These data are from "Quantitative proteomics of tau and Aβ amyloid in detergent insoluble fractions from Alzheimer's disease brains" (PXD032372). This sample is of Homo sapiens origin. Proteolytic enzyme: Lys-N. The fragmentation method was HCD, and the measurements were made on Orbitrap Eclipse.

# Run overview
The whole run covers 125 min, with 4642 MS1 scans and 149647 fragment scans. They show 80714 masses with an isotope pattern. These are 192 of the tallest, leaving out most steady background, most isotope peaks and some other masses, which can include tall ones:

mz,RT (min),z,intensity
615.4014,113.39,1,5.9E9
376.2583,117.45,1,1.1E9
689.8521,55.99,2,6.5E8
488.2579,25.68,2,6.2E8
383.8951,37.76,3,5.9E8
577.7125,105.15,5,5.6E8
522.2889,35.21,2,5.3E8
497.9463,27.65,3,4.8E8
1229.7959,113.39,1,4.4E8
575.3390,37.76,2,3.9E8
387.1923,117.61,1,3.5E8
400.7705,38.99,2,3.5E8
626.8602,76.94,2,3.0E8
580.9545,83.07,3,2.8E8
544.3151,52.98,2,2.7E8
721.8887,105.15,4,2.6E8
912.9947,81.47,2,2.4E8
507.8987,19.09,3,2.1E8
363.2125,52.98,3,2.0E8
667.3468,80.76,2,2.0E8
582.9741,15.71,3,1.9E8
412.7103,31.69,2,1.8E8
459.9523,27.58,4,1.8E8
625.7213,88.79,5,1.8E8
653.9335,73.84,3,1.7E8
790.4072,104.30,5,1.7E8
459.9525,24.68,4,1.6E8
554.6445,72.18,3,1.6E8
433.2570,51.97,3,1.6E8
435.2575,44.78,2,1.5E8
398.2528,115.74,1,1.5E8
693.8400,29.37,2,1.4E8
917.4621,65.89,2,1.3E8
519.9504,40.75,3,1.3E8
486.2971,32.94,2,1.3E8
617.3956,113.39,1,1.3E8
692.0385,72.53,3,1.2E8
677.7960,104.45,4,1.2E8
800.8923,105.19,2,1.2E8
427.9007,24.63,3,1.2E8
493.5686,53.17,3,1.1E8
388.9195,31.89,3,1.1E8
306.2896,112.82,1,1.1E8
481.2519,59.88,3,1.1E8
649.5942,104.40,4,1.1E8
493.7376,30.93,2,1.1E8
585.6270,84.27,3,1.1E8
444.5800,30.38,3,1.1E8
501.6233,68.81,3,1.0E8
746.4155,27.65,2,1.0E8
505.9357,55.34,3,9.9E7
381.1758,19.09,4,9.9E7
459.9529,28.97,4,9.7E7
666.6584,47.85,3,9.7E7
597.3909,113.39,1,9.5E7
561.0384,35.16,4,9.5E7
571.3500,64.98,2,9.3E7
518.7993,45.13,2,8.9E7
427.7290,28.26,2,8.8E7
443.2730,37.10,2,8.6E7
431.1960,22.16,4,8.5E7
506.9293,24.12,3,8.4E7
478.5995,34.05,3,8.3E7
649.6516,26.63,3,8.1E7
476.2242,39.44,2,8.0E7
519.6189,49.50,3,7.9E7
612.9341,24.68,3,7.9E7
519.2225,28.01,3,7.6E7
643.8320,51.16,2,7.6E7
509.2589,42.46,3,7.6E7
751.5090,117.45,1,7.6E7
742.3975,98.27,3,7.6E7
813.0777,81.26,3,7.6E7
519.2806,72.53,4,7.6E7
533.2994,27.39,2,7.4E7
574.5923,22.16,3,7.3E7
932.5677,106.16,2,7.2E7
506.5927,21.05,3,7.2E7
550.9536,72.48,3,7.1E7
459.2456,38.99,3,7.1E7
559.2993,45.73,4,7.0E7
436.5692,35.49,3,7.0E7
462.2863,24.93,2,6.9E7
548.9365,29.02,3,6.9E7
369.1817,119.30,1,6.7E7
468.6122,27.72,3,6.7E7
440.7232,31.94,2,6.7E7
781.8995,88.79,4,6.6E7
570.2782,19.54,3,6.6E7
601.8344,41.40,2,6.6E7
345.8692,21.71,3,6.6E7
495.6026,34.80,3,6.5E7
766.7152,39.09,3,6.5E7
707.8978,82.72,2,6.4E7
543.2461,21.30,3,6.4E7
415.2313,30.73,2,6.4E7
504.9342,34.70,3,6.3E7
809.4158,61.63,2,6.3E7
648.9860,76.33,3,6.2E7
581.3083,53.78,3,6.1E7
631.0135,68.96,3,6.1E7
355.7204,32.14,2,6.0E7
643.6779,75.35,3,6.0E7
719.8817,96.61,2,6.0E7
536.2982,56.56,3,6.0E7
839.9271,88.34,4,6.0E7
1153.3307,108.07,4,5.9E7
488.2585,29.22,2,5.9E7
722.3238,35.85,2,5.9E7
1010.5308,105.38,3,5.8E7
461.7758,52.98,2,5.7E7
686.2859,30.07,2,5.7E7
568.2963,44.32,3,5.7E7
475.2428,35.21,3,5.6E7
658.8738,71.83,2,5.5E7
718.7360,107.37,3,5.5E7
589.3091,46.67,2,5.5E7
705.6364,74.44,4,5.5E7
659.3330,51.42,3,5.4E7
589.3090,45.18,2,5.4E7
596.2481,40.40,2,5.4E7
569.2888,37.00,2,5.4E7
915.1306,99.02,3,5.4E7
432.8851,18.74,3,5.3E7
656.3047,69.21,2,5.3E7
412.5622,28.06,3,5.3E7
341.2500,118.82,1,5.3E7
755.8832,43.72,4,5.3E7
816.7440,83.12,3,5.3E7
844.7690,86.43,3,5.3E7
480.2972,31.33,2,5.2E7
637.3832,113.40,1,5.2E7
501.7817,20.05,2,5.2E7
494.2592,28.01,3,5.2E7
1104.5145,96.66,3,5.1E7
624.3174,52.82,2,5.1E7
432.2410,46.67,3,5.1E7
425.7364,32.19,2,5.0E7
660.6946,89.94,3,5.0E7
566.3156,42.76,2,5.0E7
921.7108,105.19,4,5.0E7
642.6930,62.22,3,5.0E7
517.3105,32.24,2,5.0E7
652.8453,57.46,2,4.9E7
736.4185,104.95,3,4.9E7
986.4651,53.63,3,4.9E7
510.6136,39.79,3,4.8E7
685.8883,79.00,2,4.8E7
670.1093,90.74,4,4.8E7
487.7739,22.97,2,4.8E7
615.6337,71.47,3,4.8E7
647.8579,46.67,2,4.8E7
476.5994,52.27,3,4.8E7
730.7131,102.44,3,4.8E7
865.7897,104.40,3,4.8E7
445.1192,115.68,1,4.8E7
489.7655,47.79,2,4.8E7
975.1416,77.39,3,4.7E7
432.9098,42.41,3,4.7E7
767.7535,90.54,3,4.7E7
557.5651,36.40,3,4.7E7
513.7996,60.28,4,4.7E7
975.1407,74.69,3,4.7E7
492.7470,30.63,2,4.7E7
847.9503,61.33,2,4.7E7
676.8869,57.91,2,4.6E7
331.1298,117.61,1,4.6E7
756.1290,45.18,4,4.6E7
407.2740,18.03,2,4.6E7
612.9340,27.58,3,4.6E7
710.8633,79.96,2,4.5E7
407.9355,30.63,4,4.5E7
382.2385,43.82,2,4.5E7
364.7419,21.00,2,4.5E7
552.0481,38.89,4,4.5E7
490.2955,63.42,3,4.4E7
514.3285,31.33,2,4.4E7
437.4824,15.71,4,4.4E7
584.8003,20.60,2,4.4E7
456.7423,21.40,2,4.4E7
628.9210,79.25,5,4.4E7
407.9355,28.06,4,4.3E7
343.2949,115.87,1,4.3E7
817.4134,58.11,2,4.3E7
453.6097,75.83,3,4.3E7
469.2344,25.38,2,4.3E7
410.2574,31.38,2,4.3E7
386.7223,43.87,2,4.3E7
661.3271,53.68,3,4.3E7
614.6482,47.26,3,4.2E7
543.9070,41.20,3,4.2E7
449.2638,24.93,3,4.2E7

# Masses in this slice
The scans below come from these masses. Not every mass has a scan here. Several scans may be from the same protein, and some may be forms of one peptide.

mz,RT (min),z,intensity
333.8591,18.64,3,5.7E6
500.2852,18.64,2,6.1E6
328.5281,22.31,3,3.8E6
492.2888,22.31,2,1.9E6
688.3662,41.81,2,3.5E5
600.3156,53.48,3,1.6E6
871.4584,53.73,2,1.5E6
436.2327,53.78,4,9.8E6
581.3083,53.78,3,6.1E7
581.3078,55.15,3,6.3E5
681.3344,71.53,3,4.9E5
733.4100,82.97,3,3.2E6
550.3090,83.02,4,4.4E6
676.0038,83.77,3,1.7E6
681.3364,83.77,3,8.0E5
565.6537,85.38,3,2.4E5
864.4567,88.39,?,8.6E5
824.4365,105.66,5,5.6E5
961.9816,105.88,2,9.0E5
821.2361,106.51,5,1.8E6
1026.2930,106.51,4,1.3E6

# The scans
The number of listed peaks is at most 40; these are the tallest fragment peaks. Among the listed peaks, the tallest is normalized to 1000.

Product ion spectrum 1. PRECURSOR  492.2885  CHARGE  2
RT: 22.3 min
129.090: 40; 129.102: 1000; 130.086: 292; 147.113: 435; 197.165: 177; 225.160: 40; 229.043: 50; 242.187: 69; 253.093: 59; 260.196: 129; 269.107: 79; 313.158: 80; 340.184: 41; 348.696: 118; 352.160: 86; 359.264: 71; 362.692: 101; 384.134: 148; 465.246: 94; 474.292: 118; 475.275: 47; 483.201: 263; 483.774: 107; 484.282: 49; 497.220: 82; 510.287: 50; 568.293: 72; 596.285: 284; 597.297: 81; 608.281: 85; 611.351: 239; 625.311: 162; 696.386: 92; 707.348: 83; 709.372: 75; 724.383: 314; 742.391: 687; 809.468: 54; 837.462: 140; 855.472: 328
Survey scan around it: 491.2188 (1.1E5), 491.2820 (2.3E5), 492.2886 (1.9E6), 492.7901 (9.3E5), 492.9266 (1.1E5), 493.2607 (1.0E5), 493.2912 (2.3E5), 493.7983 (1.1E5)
Putative peptide: KIMHDVIK, 0.99
Fragment ions:
147.113,y1
260.196,y2
359.264,y3
474.292,y4
611.351,y5
742.391,y6
855.472,y7
242.187,b2
510.287,b4
625.311,b5
313.158,b5²⁺
724.383,b6
362.692,b6²⁺
837.462,b7
129.102,y1-H2O
130.086,y1-NH3
225.160,b2-NH3
608.281,b5-NH3
707.348,b6-NH3
696.386,a6
809.468,a7
483.774,precursor-NH3²⁺
253.093,internal-HD
269.107,internal-MH
352.160,internal-HDV
384.134,internal-MHD
465.246,internal-HDVI
483.201,internal-MHDV
497.220,internal-IMHD

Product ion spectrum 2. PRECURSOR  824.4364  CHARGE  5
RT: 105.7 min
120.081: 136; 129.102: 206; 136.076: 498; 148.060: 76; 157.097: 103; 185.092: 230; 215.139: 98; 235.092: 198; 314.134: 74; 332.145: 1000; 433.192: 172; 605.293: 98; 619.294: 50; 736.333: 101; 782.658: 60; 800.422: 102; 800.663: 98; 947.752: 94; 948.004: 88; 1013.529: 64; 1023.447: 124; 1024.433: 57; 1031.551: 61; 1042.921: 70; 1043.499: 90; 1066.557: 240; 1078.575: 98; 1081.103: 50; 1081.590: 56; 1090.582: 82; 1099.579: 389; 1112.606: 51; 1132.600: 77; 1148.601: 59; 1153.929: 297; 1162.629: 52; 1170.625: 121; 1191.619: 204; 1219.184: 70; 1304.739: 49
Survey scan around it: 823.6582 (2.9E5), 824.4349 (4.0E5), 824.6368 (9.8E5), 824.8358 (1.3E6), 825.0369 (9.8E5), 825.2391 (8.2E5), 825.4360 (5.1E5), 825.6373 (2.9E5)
Putative peptide: KM[+15.9949]TDIMTEGITIVEDINKRREPLPSLEAVYLITPSE, 0.80; or KMTDIM[+15.9949]TEGITIVEDINKRREPLPSLEAVYLITPSE, 0.10
Localization is not certain.
Fragment ions (best match):
148.060,y1
235.092,y2
332.145,y3
433.192,y4
605.293,b5
736.333,b6
1023.447,b9
619.294,b11²⁺
1066.557,b28³⁺
1099.579,b29³⁺
1153.929,b30³⁺
1191.619,b31³⁺
314.134,y3-H2O
157.097,internal-PS-CO
185.092,internal-PS
215.139,internal-IT
136.076,immonium Y

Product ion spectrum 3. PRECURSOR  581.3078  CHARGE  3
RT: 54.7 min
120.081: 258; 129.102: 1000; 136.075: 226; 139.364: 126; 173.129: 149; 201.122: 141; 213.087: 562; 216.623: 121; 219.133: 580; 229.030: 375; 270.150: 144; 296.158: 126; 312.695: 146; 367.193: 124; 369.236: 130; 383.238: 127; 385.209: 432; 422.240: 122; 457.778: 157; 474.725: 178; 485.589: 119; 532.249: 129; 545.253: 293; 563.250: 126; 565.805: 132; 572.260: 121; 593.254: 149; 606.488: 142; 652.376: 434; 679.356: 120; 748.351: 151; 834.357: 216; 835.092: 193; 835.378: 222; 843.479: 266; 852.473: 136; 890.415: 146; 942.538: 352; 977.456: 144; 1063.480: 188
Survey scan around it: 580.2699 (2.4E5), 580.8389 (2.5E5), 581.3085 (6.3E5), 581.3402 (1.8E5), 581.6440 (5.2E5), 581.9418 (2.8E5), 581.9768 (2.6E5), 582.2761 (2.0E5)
Putative peptide: KSVHSLISDFKDPPTA, 0.90
Fragment ions:
385.209,y4
890.415,y8
977.456,y9
270.150,b5²⁺
652.376,b6
383.238,b7²⁺
679.356,b12²⁺
367.193,y4-H2O
296.158,internal-PPT
120.081,immonium F

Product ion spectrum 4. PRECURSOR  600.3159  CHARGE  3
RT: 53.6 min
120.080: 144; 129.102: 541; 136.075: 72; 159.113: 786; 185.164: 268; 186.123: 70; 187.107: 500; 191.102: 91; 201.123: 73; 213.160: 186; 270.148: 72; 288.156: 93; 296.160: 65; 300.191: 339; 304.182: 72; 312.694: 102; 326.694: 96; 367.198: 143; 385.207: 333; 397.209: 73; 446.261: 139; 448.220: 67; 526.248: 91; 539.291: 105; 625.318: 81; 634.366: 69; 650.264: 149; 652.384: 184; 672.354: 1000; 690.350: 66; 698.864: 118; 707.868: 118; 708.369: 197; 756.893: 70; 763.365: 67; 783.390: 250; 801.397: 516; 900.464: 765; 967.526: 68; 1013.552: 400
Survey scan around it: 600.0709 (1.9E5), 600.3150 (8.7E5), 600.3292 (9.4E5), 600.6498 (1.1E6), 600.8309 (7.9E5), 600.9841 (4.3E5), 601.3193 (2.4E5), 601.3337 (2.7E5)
Putative peptide: KSVHSLISDFKD[+57.0215]PPTA, 0.15; or KSVHSLISDFK[+57.0215]DPPTA, 0.15
Localization is not certain.
Fragment ions (best match):
191.102,y2
288.156,y3
385.207,y4
539.291,b5
270.148,b5²⁺
652.384,b6
326.694,b6²⁺
967.526,b9
707.868,b12²⁺
367.198,y4-H2O
783.390,y14-H2O²⁺
634.366,b6-H2O
698.864,b12-H2O²⁺
296.160,internal-PPT
448.220,internal-FKD[+57.0215]
120.080,immonium F
708.369,b12²⁺ iso1

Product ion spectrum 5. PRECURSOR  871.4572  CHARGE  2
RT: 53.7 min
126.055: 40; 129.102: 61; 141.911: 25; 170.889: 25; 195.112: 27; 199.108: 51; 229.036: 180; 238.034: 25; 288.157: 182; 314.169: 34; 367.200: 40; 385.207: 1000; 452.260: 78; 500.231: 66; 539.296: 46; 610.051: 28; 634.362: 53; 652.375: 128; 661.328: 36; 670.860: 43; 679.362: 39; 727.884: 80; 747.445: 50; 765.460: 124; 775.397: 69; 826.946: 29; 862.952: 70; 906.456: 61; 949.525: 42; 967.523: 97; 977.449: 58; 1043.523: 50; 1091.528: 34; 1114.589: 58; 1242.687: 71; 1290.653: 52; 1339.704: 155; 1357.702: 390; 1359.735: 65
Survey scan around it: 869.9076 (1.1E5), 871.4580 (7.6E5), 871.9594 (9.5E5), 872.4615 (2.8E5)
Same neutral mass as scan 3, at another charge. The peaks in common include scan 3's b6, b12²⁺, y4 and y9.
Putative peptide: KSVHSLISDFKDPPTA, 0.99
Fragment ions:
288.157,y3
385.207,y4
500.231,y5
775.397,y7
977.449,y9
1290.653,y12
452.260,b4
539.296,b5
652.375,b6
765.460,b7
967.523,b9
1114.589,b10
1242.687,b11
1357.702,b12
679.362,b12²⁺
727.884,b13²⁺
826.946,b15²⁺
367.200,y4-H2O
199.108,b2-NH3
634.362,b6-H2O
747.445,b7-H2O
949.525,b9-H2O
1339.704,b12-H2O
862.952,precursor-NH3²⁺
195.112,internal-PP

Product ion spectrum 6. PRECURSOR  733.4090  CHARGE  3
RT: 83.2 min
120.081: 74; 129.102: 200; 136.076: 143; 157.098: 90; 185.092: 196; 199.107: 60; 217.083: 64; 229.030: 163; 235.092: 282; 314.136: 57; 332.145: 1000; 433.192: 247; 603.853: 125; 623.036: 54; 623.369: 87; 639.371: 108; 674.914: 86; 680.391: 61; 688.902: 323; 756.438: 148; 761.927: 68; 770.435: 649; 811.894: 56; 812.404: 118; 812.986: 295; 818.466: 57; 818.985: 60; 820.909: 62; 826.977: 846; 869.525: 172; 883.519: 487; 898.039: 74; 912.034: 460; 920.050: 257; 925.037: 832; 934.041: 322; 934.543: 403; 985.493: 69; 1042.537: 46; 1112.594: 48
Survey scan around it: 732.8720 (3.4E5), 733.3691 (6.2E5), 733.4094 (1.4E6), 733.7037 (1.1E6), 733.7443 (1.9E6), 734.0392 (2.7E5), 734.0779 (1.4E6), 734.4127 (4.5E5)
Putative peptide: KRREPLPSLEAVYLITPSE, 0.90
Fragment ions:
235.092,y2
332.145,y3
433.192,y4
603.853,b10²⁺
639.371,b11²⁺
688.902,b12²⁺
770.435,b13²⁺
826.977,b14²⁺
883.519,b15²⁺
934.041,b16²⁺
217.083,y2-H2O
314.136,y3-H2O
680.391,b12-NH3²⁺
761.927,b13-NH3²⁺
818.466,b14-NH3²⁺
925.037,b16-H2O²⁺
157.098,internal-PS-CO
185.092,internal-PS
199.107,internal-TP
136.076,immonium Y
934.543,b16²⁺ iso1

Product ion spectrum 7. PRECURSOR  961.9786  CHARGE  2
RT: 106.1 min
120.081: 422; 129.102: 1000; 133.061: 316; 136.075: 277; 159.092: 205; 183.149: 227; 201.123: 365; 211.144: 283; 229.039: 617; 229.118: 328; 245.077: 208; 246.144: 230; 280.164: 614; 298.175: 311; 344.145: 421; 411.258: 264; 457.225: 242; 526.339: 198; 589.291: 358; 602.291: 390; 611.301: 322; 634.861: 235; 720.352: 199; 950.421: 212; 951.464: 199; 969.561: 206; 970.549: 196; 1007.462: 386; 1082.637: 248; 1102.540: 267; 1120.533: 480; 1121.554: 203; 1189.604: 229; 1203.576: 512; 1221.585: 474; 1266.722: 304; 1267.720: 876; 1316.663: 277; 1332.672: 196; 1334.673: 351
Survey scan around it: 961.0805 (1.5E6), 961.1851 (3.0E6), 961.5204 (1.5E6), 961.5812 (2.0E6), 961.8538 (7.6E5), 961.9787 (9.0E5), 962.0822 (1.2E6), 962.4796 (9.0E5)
Putative peptide: KMTDIMTEGITIVEDIN, 0.99
Fragment ions:
133.061,y1
246.144,y2
589.291,b5
720.352,b6
950.421,b8
1007.462,b9
1120.533,b10
1221.585,b11
611.301,b11²⁺
1334.673,b12
229.118,y2-NH3
344.145,y3-NH3
1102.540,b10-H2O
1203.576,b11-H2O
602.291,b11-H2O²⁺
1316.663,b12-H2O
245.077,internal-ED

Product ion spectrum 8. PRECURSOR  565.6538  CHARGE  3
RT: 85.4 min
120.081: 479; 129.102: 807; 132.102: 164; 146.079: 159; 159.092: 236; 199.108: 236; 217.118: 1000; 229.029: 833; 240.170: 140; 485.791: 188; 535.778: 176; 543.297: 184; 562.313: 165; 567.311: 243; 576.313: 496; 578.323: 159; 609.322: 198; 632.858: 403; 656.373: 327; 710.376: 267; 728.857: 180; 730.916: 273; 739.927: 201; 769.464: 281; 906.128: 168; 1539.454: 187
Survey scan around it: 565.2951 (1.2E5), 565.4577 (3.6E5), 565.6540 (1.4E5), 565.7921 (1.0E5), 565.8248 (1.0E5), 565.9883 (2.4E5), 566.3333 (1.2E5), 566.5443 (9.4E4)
Putative peptide: KWEVLIGSTHILTPT, 0.90
Fragment ions:
217.118,y2
543.297,b4
656.373,b5
769.464,b6
576.313,b10²⁺
632.858,b11²⁺
739.927,b13²⁺
199.108,y2-H2O
567.311,b10-H2O²⁺
730.916,b13-H2O²⁺
159.092,immonium W

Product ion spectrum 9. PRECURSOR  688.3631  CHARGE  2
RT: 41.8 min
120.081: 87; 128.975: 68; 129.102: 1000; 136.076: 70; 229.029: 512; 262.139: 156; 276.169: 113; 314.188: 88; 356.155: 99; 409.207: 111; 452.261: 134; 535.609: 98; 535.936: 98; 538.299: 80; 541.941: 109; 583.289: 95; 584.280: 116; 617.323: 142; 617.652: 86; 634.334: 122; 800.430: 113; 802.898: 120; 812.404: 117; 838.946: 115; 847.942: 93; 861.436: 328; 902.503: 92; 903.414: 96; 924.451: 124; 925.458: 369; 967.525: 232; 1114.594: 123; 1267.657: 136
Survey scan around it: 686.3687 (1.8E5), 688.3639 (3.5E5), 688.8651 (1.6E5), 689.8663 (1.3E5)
Relative to scan 5, the neutral mass is about 366.19 Da lighter. Shared peaks include that scan's b4, b9 and b10. Moved by the same mass: scan 5's y7 to 409.207 (y3 here), y12 to 924.451 (y8 here).
Putative peptide: KSVHSLISDFKD, 0.85
Fragment ions:
262.139,y2
409.207,y3
924.451,y8
452.261,b4
967.525,b9
1114.594,b10
120.081,immonium F

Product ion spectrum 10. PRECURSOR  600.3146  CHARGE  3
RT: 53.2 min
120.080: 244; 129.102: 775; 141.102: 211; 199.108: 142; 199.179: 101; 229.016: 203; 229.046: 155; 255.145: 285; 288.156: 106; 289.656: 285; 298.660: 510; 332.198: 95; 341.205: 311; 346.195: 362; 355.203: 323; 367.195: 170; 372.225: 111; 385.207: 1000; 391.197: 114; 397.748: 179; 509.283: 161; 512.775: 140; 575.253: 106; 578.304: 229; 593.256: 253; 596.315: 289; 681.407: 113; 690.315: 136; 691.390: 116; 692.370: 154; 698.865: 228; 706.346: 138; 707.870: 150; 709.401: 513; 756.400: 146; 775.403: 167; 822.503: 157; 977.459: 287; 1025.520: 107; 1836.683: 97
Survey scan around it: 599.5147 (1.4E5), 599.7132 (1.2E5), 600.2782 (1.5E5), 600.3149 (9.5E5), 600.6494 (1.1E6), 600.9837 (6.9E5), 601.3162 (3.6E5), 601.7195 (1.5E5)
Putative peptide: KSVH[+57.0215]SLISDFKDPPTA, 0.30; or [+57.0215]-KSVHSLISDFKDPPTA, 0.30
Localization is not certain.
Fragment ions (best match):
288.156,y3
385.207,y4
775.403,y7
977.459,y9
509.283,b4
255.145,b4²⁺
596.315,b5
298.660,b5²⁺
709.401,b6
355.203,b6²⁺
512.775,b9²⁺
707.870,b12²⁺
756.400,b13²⁺
367.195,y4-H2O
199.108,b2-NH3
578.304,b5-H2O
289.656,b5-H2O²⁺
691.390,b6-H2O
692.370,b6-NH3
346.195,b6-H2O²⁺
698.865,b12-H2O²⁺
681.407,a6
391.197,internal-DFK
120.080,immonium F

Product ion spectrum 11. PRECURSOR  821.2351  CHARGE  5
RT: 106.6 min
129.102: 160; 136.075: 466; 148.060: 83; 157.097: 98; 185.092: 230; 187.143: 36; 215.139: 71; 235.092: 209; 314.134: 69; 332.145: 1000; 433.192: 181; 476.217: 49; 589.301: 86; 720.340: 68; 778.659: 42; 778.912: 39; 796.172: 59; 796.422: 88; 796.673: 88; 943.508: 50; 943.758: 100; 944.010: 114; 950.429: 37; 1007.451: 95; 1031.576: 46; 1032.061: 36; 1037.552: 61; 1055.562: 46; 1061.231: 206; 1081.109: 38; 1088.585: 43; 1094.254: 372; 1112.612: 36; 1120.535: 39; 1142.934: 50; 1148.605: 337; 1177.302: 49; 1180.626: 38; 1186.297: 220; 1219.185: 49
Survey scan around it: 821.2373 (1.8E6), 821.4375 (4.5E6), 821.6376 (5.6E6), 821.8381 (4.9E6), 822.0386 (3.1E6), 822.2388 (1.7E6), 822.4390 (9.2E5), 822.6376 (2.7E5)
Relative to scan 6, this peptide measures about 1903.93 Da heavier. Shared peaks include scan 6's y2, y3 and y4.
Putative peptide: KMTDIMTEGITIVEDINKRREPLPSLEAVYLITPSE, 0.90
Fragment ions:
148.060,y1
235.092,y2
332.145,y3
433.192,y4
476.217,b4
589.301,b5
720.340,b6
950.429,b8
1007.451,b9
1120.535,b10
1037.552,b27³⁺
1061.231,b28³⁺
1094.254,b29³⁺
1148.605,b30³⁺
1186.297,b31³⁺
314.134,y3-H2O
157.097,internal-PS-CO
185.092,internal-PS
187.143,internal-IT-CO
215.139,internal-IT
136.075,immonium Y

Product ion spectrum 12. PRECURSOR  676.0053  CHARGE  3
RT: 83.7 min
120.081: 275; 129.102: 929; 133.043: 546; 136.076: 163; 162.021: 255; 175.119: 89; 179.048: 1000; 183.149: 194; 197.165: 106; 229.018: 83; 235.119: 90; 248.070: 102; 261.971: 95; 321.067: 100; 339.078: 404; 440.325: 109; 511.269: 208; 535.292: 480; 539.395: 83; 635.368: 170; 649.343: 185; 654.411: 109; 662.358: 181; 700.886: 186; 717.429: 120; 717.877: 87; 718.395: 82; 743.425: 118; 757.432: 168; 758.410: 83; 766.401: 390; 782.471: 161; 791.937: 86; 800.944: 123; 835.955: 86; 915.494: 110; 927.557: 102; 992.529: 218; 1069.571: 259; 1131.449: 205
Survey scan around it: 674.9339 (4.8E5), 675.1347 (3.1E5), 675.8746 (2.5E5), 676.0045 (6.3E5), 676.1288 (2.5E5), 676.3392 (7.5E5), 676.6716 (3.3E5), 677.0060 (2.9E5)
Putative peptide: KVLVVDQLSMRMLSSC[+57.0215]C[+57.0215], 0.99
Fragment ions:
179.048,y1
339.078,y2
1131.449,y9
440.325,b4
539.395,b5
654.411,b6
782.471,b7
635.368,b11²⁺
700.886,b12²⁺
757.432,b13²⁺
800.944,b14²⁺
321.067,y2-H2O
791.937,b14-H2O²⁺
835.955,b15-NH3²⁺
133.043,immonium C(cam)

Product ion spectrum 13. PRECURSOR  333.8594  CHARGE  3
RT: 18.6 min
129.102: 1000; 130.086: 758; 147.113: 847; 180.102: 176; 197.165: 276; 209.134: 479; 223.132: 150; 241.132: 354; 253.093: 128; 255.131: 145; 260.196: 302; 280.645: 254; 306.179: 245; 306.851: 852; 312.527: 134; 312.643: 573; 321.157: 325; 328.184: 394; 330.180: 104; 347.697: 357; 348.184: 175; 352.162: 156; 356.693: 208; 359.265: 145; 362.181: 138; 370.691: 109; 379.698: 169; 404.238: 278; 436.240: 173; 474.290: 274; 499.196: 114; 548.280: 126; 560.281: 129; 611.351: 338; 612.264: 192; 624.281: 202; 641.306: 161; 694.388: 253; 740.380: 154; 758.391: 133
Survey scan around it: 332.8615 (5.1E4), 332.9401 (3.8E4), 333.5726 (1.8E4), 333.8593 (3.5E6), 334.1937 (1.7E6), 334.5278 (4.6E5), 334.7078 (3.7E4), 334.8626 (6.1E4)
Compared with scan 1, the neutral mass is about 15.99 Da heavier. The peaks in common include scan 1's y1, y2, y3, y4 and y5. Moved by the same mass, divided by the ion's charge: that scan's b5 to 641.306, b5²⁺ to 321.157, b6 to 740.380, b6²⁺ to 370.691, y6 to 758.391.
Putative peptide: KIM[+15.9949]HDVIK, 0.99
Fragment ions:
147.113,y1
260.196,y2
359.265,y3
474.290,y4
611.351,y5
306.179,y5²⁺
758.391,y6
379.698,y6²⁺
436.240,y7²⁺
641.306,b5
321.157,b5²⁺
740.380,b6
370.691,b6²⁺
129.102,y1-H2O
130.086,y1-NH3
694.388,y6-CH4SO
347.697,y6-CH4SO²⁺
404.238,y7-CH4SO²⁺
255.131,b4-NH3²⁺
624.281,b5-NH3
312.643,b5-NH3²⁺
362.181,b6-NH3²⁺
312.527,precursor-CH4SO³⁺
328.184,precursor-NH3³⁺
253.093,internal-HD
352.162,internal-HDV
499.196,internal-M[+15.9949]HDV

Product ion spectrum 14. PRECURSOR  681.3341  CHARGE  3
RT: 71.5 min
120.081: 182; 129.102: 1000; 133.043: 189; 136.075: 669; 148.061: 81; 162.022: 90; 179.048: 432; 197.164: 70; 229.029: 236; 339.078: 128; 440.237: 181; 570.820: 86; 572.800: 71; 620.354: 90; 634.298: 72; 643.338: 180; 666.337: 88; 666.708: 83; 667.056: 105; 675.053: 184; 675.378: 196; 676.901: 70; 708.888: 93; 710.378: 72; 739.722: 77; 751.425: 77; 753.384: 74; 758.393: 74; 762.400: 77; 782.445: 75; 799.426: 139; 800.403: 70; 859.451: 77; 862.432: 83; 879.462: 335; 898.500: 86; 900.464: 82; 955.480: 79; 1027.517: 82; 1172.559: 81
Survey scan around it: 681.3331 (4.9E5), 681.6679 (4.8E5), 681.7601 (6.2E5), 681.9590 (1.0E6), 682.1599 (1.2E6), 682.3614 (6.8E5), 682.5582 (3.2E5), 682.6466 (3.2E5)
Putative peptide: KVLVVDQLSM[+15.9949]RMLSSC[+57.0215]C[+57.0215], 0.35; or KVLVVDQLSMRM[+15.9949]LSSC[+57.0215]C[+57.0215], 0.25
Localization is not certain.
Fragment ions (best match):
179.048,y1
339.078,y2
708.888,b12²⁺
133.043,immonium C(cam)

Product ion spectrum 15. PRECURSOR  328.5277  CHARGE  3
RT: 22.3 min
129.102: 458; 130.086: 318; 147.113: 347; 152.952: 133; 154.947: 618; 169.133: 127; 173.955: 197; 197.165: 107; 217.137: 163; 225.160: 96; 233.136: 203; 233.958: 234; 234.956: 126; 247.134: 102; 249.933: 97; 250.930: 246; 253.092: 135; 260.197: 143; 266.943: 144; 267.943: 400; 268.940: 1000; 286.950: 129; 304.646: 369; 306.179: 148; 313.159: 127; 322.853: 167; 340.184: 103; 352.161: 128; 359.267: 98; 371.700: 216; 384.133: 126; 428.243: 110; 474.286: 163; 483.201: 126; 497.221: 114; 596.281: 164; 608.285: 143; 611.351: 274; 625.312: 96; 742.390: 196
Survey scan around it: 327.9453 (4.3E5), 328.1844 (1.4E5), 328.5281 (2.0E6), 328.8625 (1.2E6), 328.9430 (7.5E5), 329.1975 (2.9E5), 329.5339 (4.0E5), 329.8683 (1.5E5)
The same neutral mass as scan 1, in a different charge state and at about the same time. Shared peaks include that scan's b5, b5²⁺, y1, y2, y3, y4, y5 and y6.
Putative peptide: KIMHDVIK, 0.99
Fragment ions:
147.113,y1
260.197,y2
359.267,y3
474.286,y4
611.351,y5
306.179,y5²⁺
742.390,y6
371.700,y6²⁺
428.243,y7²⁺
625.312,b5
313.159,b5²⁺
129.102,y1-H2O
130.086,y1-NH3
225.160,b2-NH3
247.134,b4-NH3²⁺
608.285,b5-NH3
304.646,b5-NH3²⁺
322.853,precursor-NH3³⁺
352.161,internal-HDV
384.133,internal-MHD
483.201,internal-MHDV
497.221,internal-IMHD

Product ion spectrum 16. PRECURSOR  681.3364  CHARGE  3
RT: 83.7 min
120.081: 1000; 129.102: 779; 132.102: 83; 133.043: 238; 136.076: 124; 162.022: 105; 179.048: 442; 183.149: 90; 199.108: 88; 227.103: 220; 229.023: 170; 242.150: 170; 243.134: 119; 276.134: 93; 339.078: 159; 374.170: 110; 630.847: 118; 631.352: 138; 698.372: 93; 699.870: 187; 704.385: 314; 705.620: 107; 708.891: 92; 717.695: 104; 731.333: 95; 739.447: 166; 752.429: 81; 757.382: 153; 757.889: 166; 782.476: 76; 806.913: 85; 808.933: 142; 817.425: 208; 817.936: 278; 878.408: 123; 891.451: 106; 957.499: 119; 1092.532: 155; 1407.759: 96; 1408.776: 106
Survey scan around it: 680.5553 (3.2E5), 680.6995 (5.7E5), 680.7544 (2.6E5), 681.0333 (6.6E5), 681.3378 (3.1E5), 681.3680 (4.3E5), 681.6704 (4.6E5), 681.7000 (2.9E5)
Relative to scan 12, the neutral mass is about 15.99 Da heavier. The peaks in common include that scan's b7, y1 and y2. Shifted by that mass, divided by the ion's charge: that scan's b12²⁺ to 708.891.
Putative peptide: KVLVVDQLSM[+15.9949]RMLSSC[+57.0215]C[+57.0215], 0.55; or KVLVVDQLSMRM[+15.9949]LSSC[+57.0215]C[+57.0215], 0.35
Localization is not certain.
Fragment ions (best match):
179.048,y1
339.078,y2
782.476,b7
708.891,b12²⁺
133.043,immonium C(cam)

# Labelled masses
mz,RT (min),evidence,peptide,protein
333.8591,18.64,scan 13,KIM[+15.9949]HDVIK,STXBP1
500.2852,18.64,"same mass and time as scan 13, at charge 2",KIM[+15.9949]HDVIK,STXBP1
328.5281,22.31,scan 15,KIMHDVIK,STXBP1
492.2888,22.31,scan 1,KIMHDVIK,STXBP1
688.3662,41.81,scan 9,KSVHSLISDFKD,STXBP1
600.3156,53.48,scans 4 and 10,KSVH[+57.0215]SLISDFKDPPTA (only a guess),"STXBP1, if the peptide is right"
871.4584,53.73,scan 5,KSVHSLISDFKDPPTA,STXBP1
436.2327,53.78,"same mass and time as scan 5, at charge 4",KSVHSLISDFKDPPTA,STXBP1
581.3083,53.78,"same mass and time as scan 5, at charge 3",KSVHSLISDFKDPPTA,STXBP1
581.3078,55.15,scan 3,KSVHSLISDFKDPPTA,STXBP1
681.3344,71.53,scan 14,KVLVVDQLSM[+15.9949]RMLSSC[+57.0215]C[+57.0215] (only a guess),"STXBP1, if the peptide is right"
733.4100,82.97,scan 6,KRREPLPSLEAVYLITPSE,STXBP1
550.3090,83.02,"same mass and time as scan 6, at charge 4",KRREPLPSLEAVYLITPSE,STXBP1
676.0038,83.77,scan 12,KVLVVDQLSMRMLSSC[+57.0215]C[+57.0215],STXBP1
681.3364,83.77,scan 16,KVLVVDQLSM[+15.9949]RMLSSC[+57.0215]C[+57.0215] (site uncertain),STXBP1
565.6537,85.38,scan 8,KWEVLIGSTHILTPT,a variant or close relative of STXBP1
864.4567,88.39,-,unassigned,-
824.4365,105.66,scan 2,KM[+15.9949]TDIMTEGITIVEDINKRREPLPSLEAVYLITPSE (site uncertain),STXBP1
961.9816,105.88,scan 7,KMTDIMTEGITIVEDIN,STXBP1
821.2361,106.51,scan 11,KMTDIMTEGITIVEDINKRREPLPSLEAVYLITPSE,STXBP1
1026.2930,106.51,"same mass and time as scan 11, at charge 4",KMTDIMTEGITIVEDINKRREPLPSLEAVYLITPSE,STXBP1

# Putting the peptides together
- Scans 1, 2, 3, 5, 6, 7, 8, 9, 11, 12, 13, 15 and 16: 8 peptides of Syntaxin-binding protein 1 (STXBP1, P61764) or of its close relatives. Scans 4, 10 and 14 may belong here too.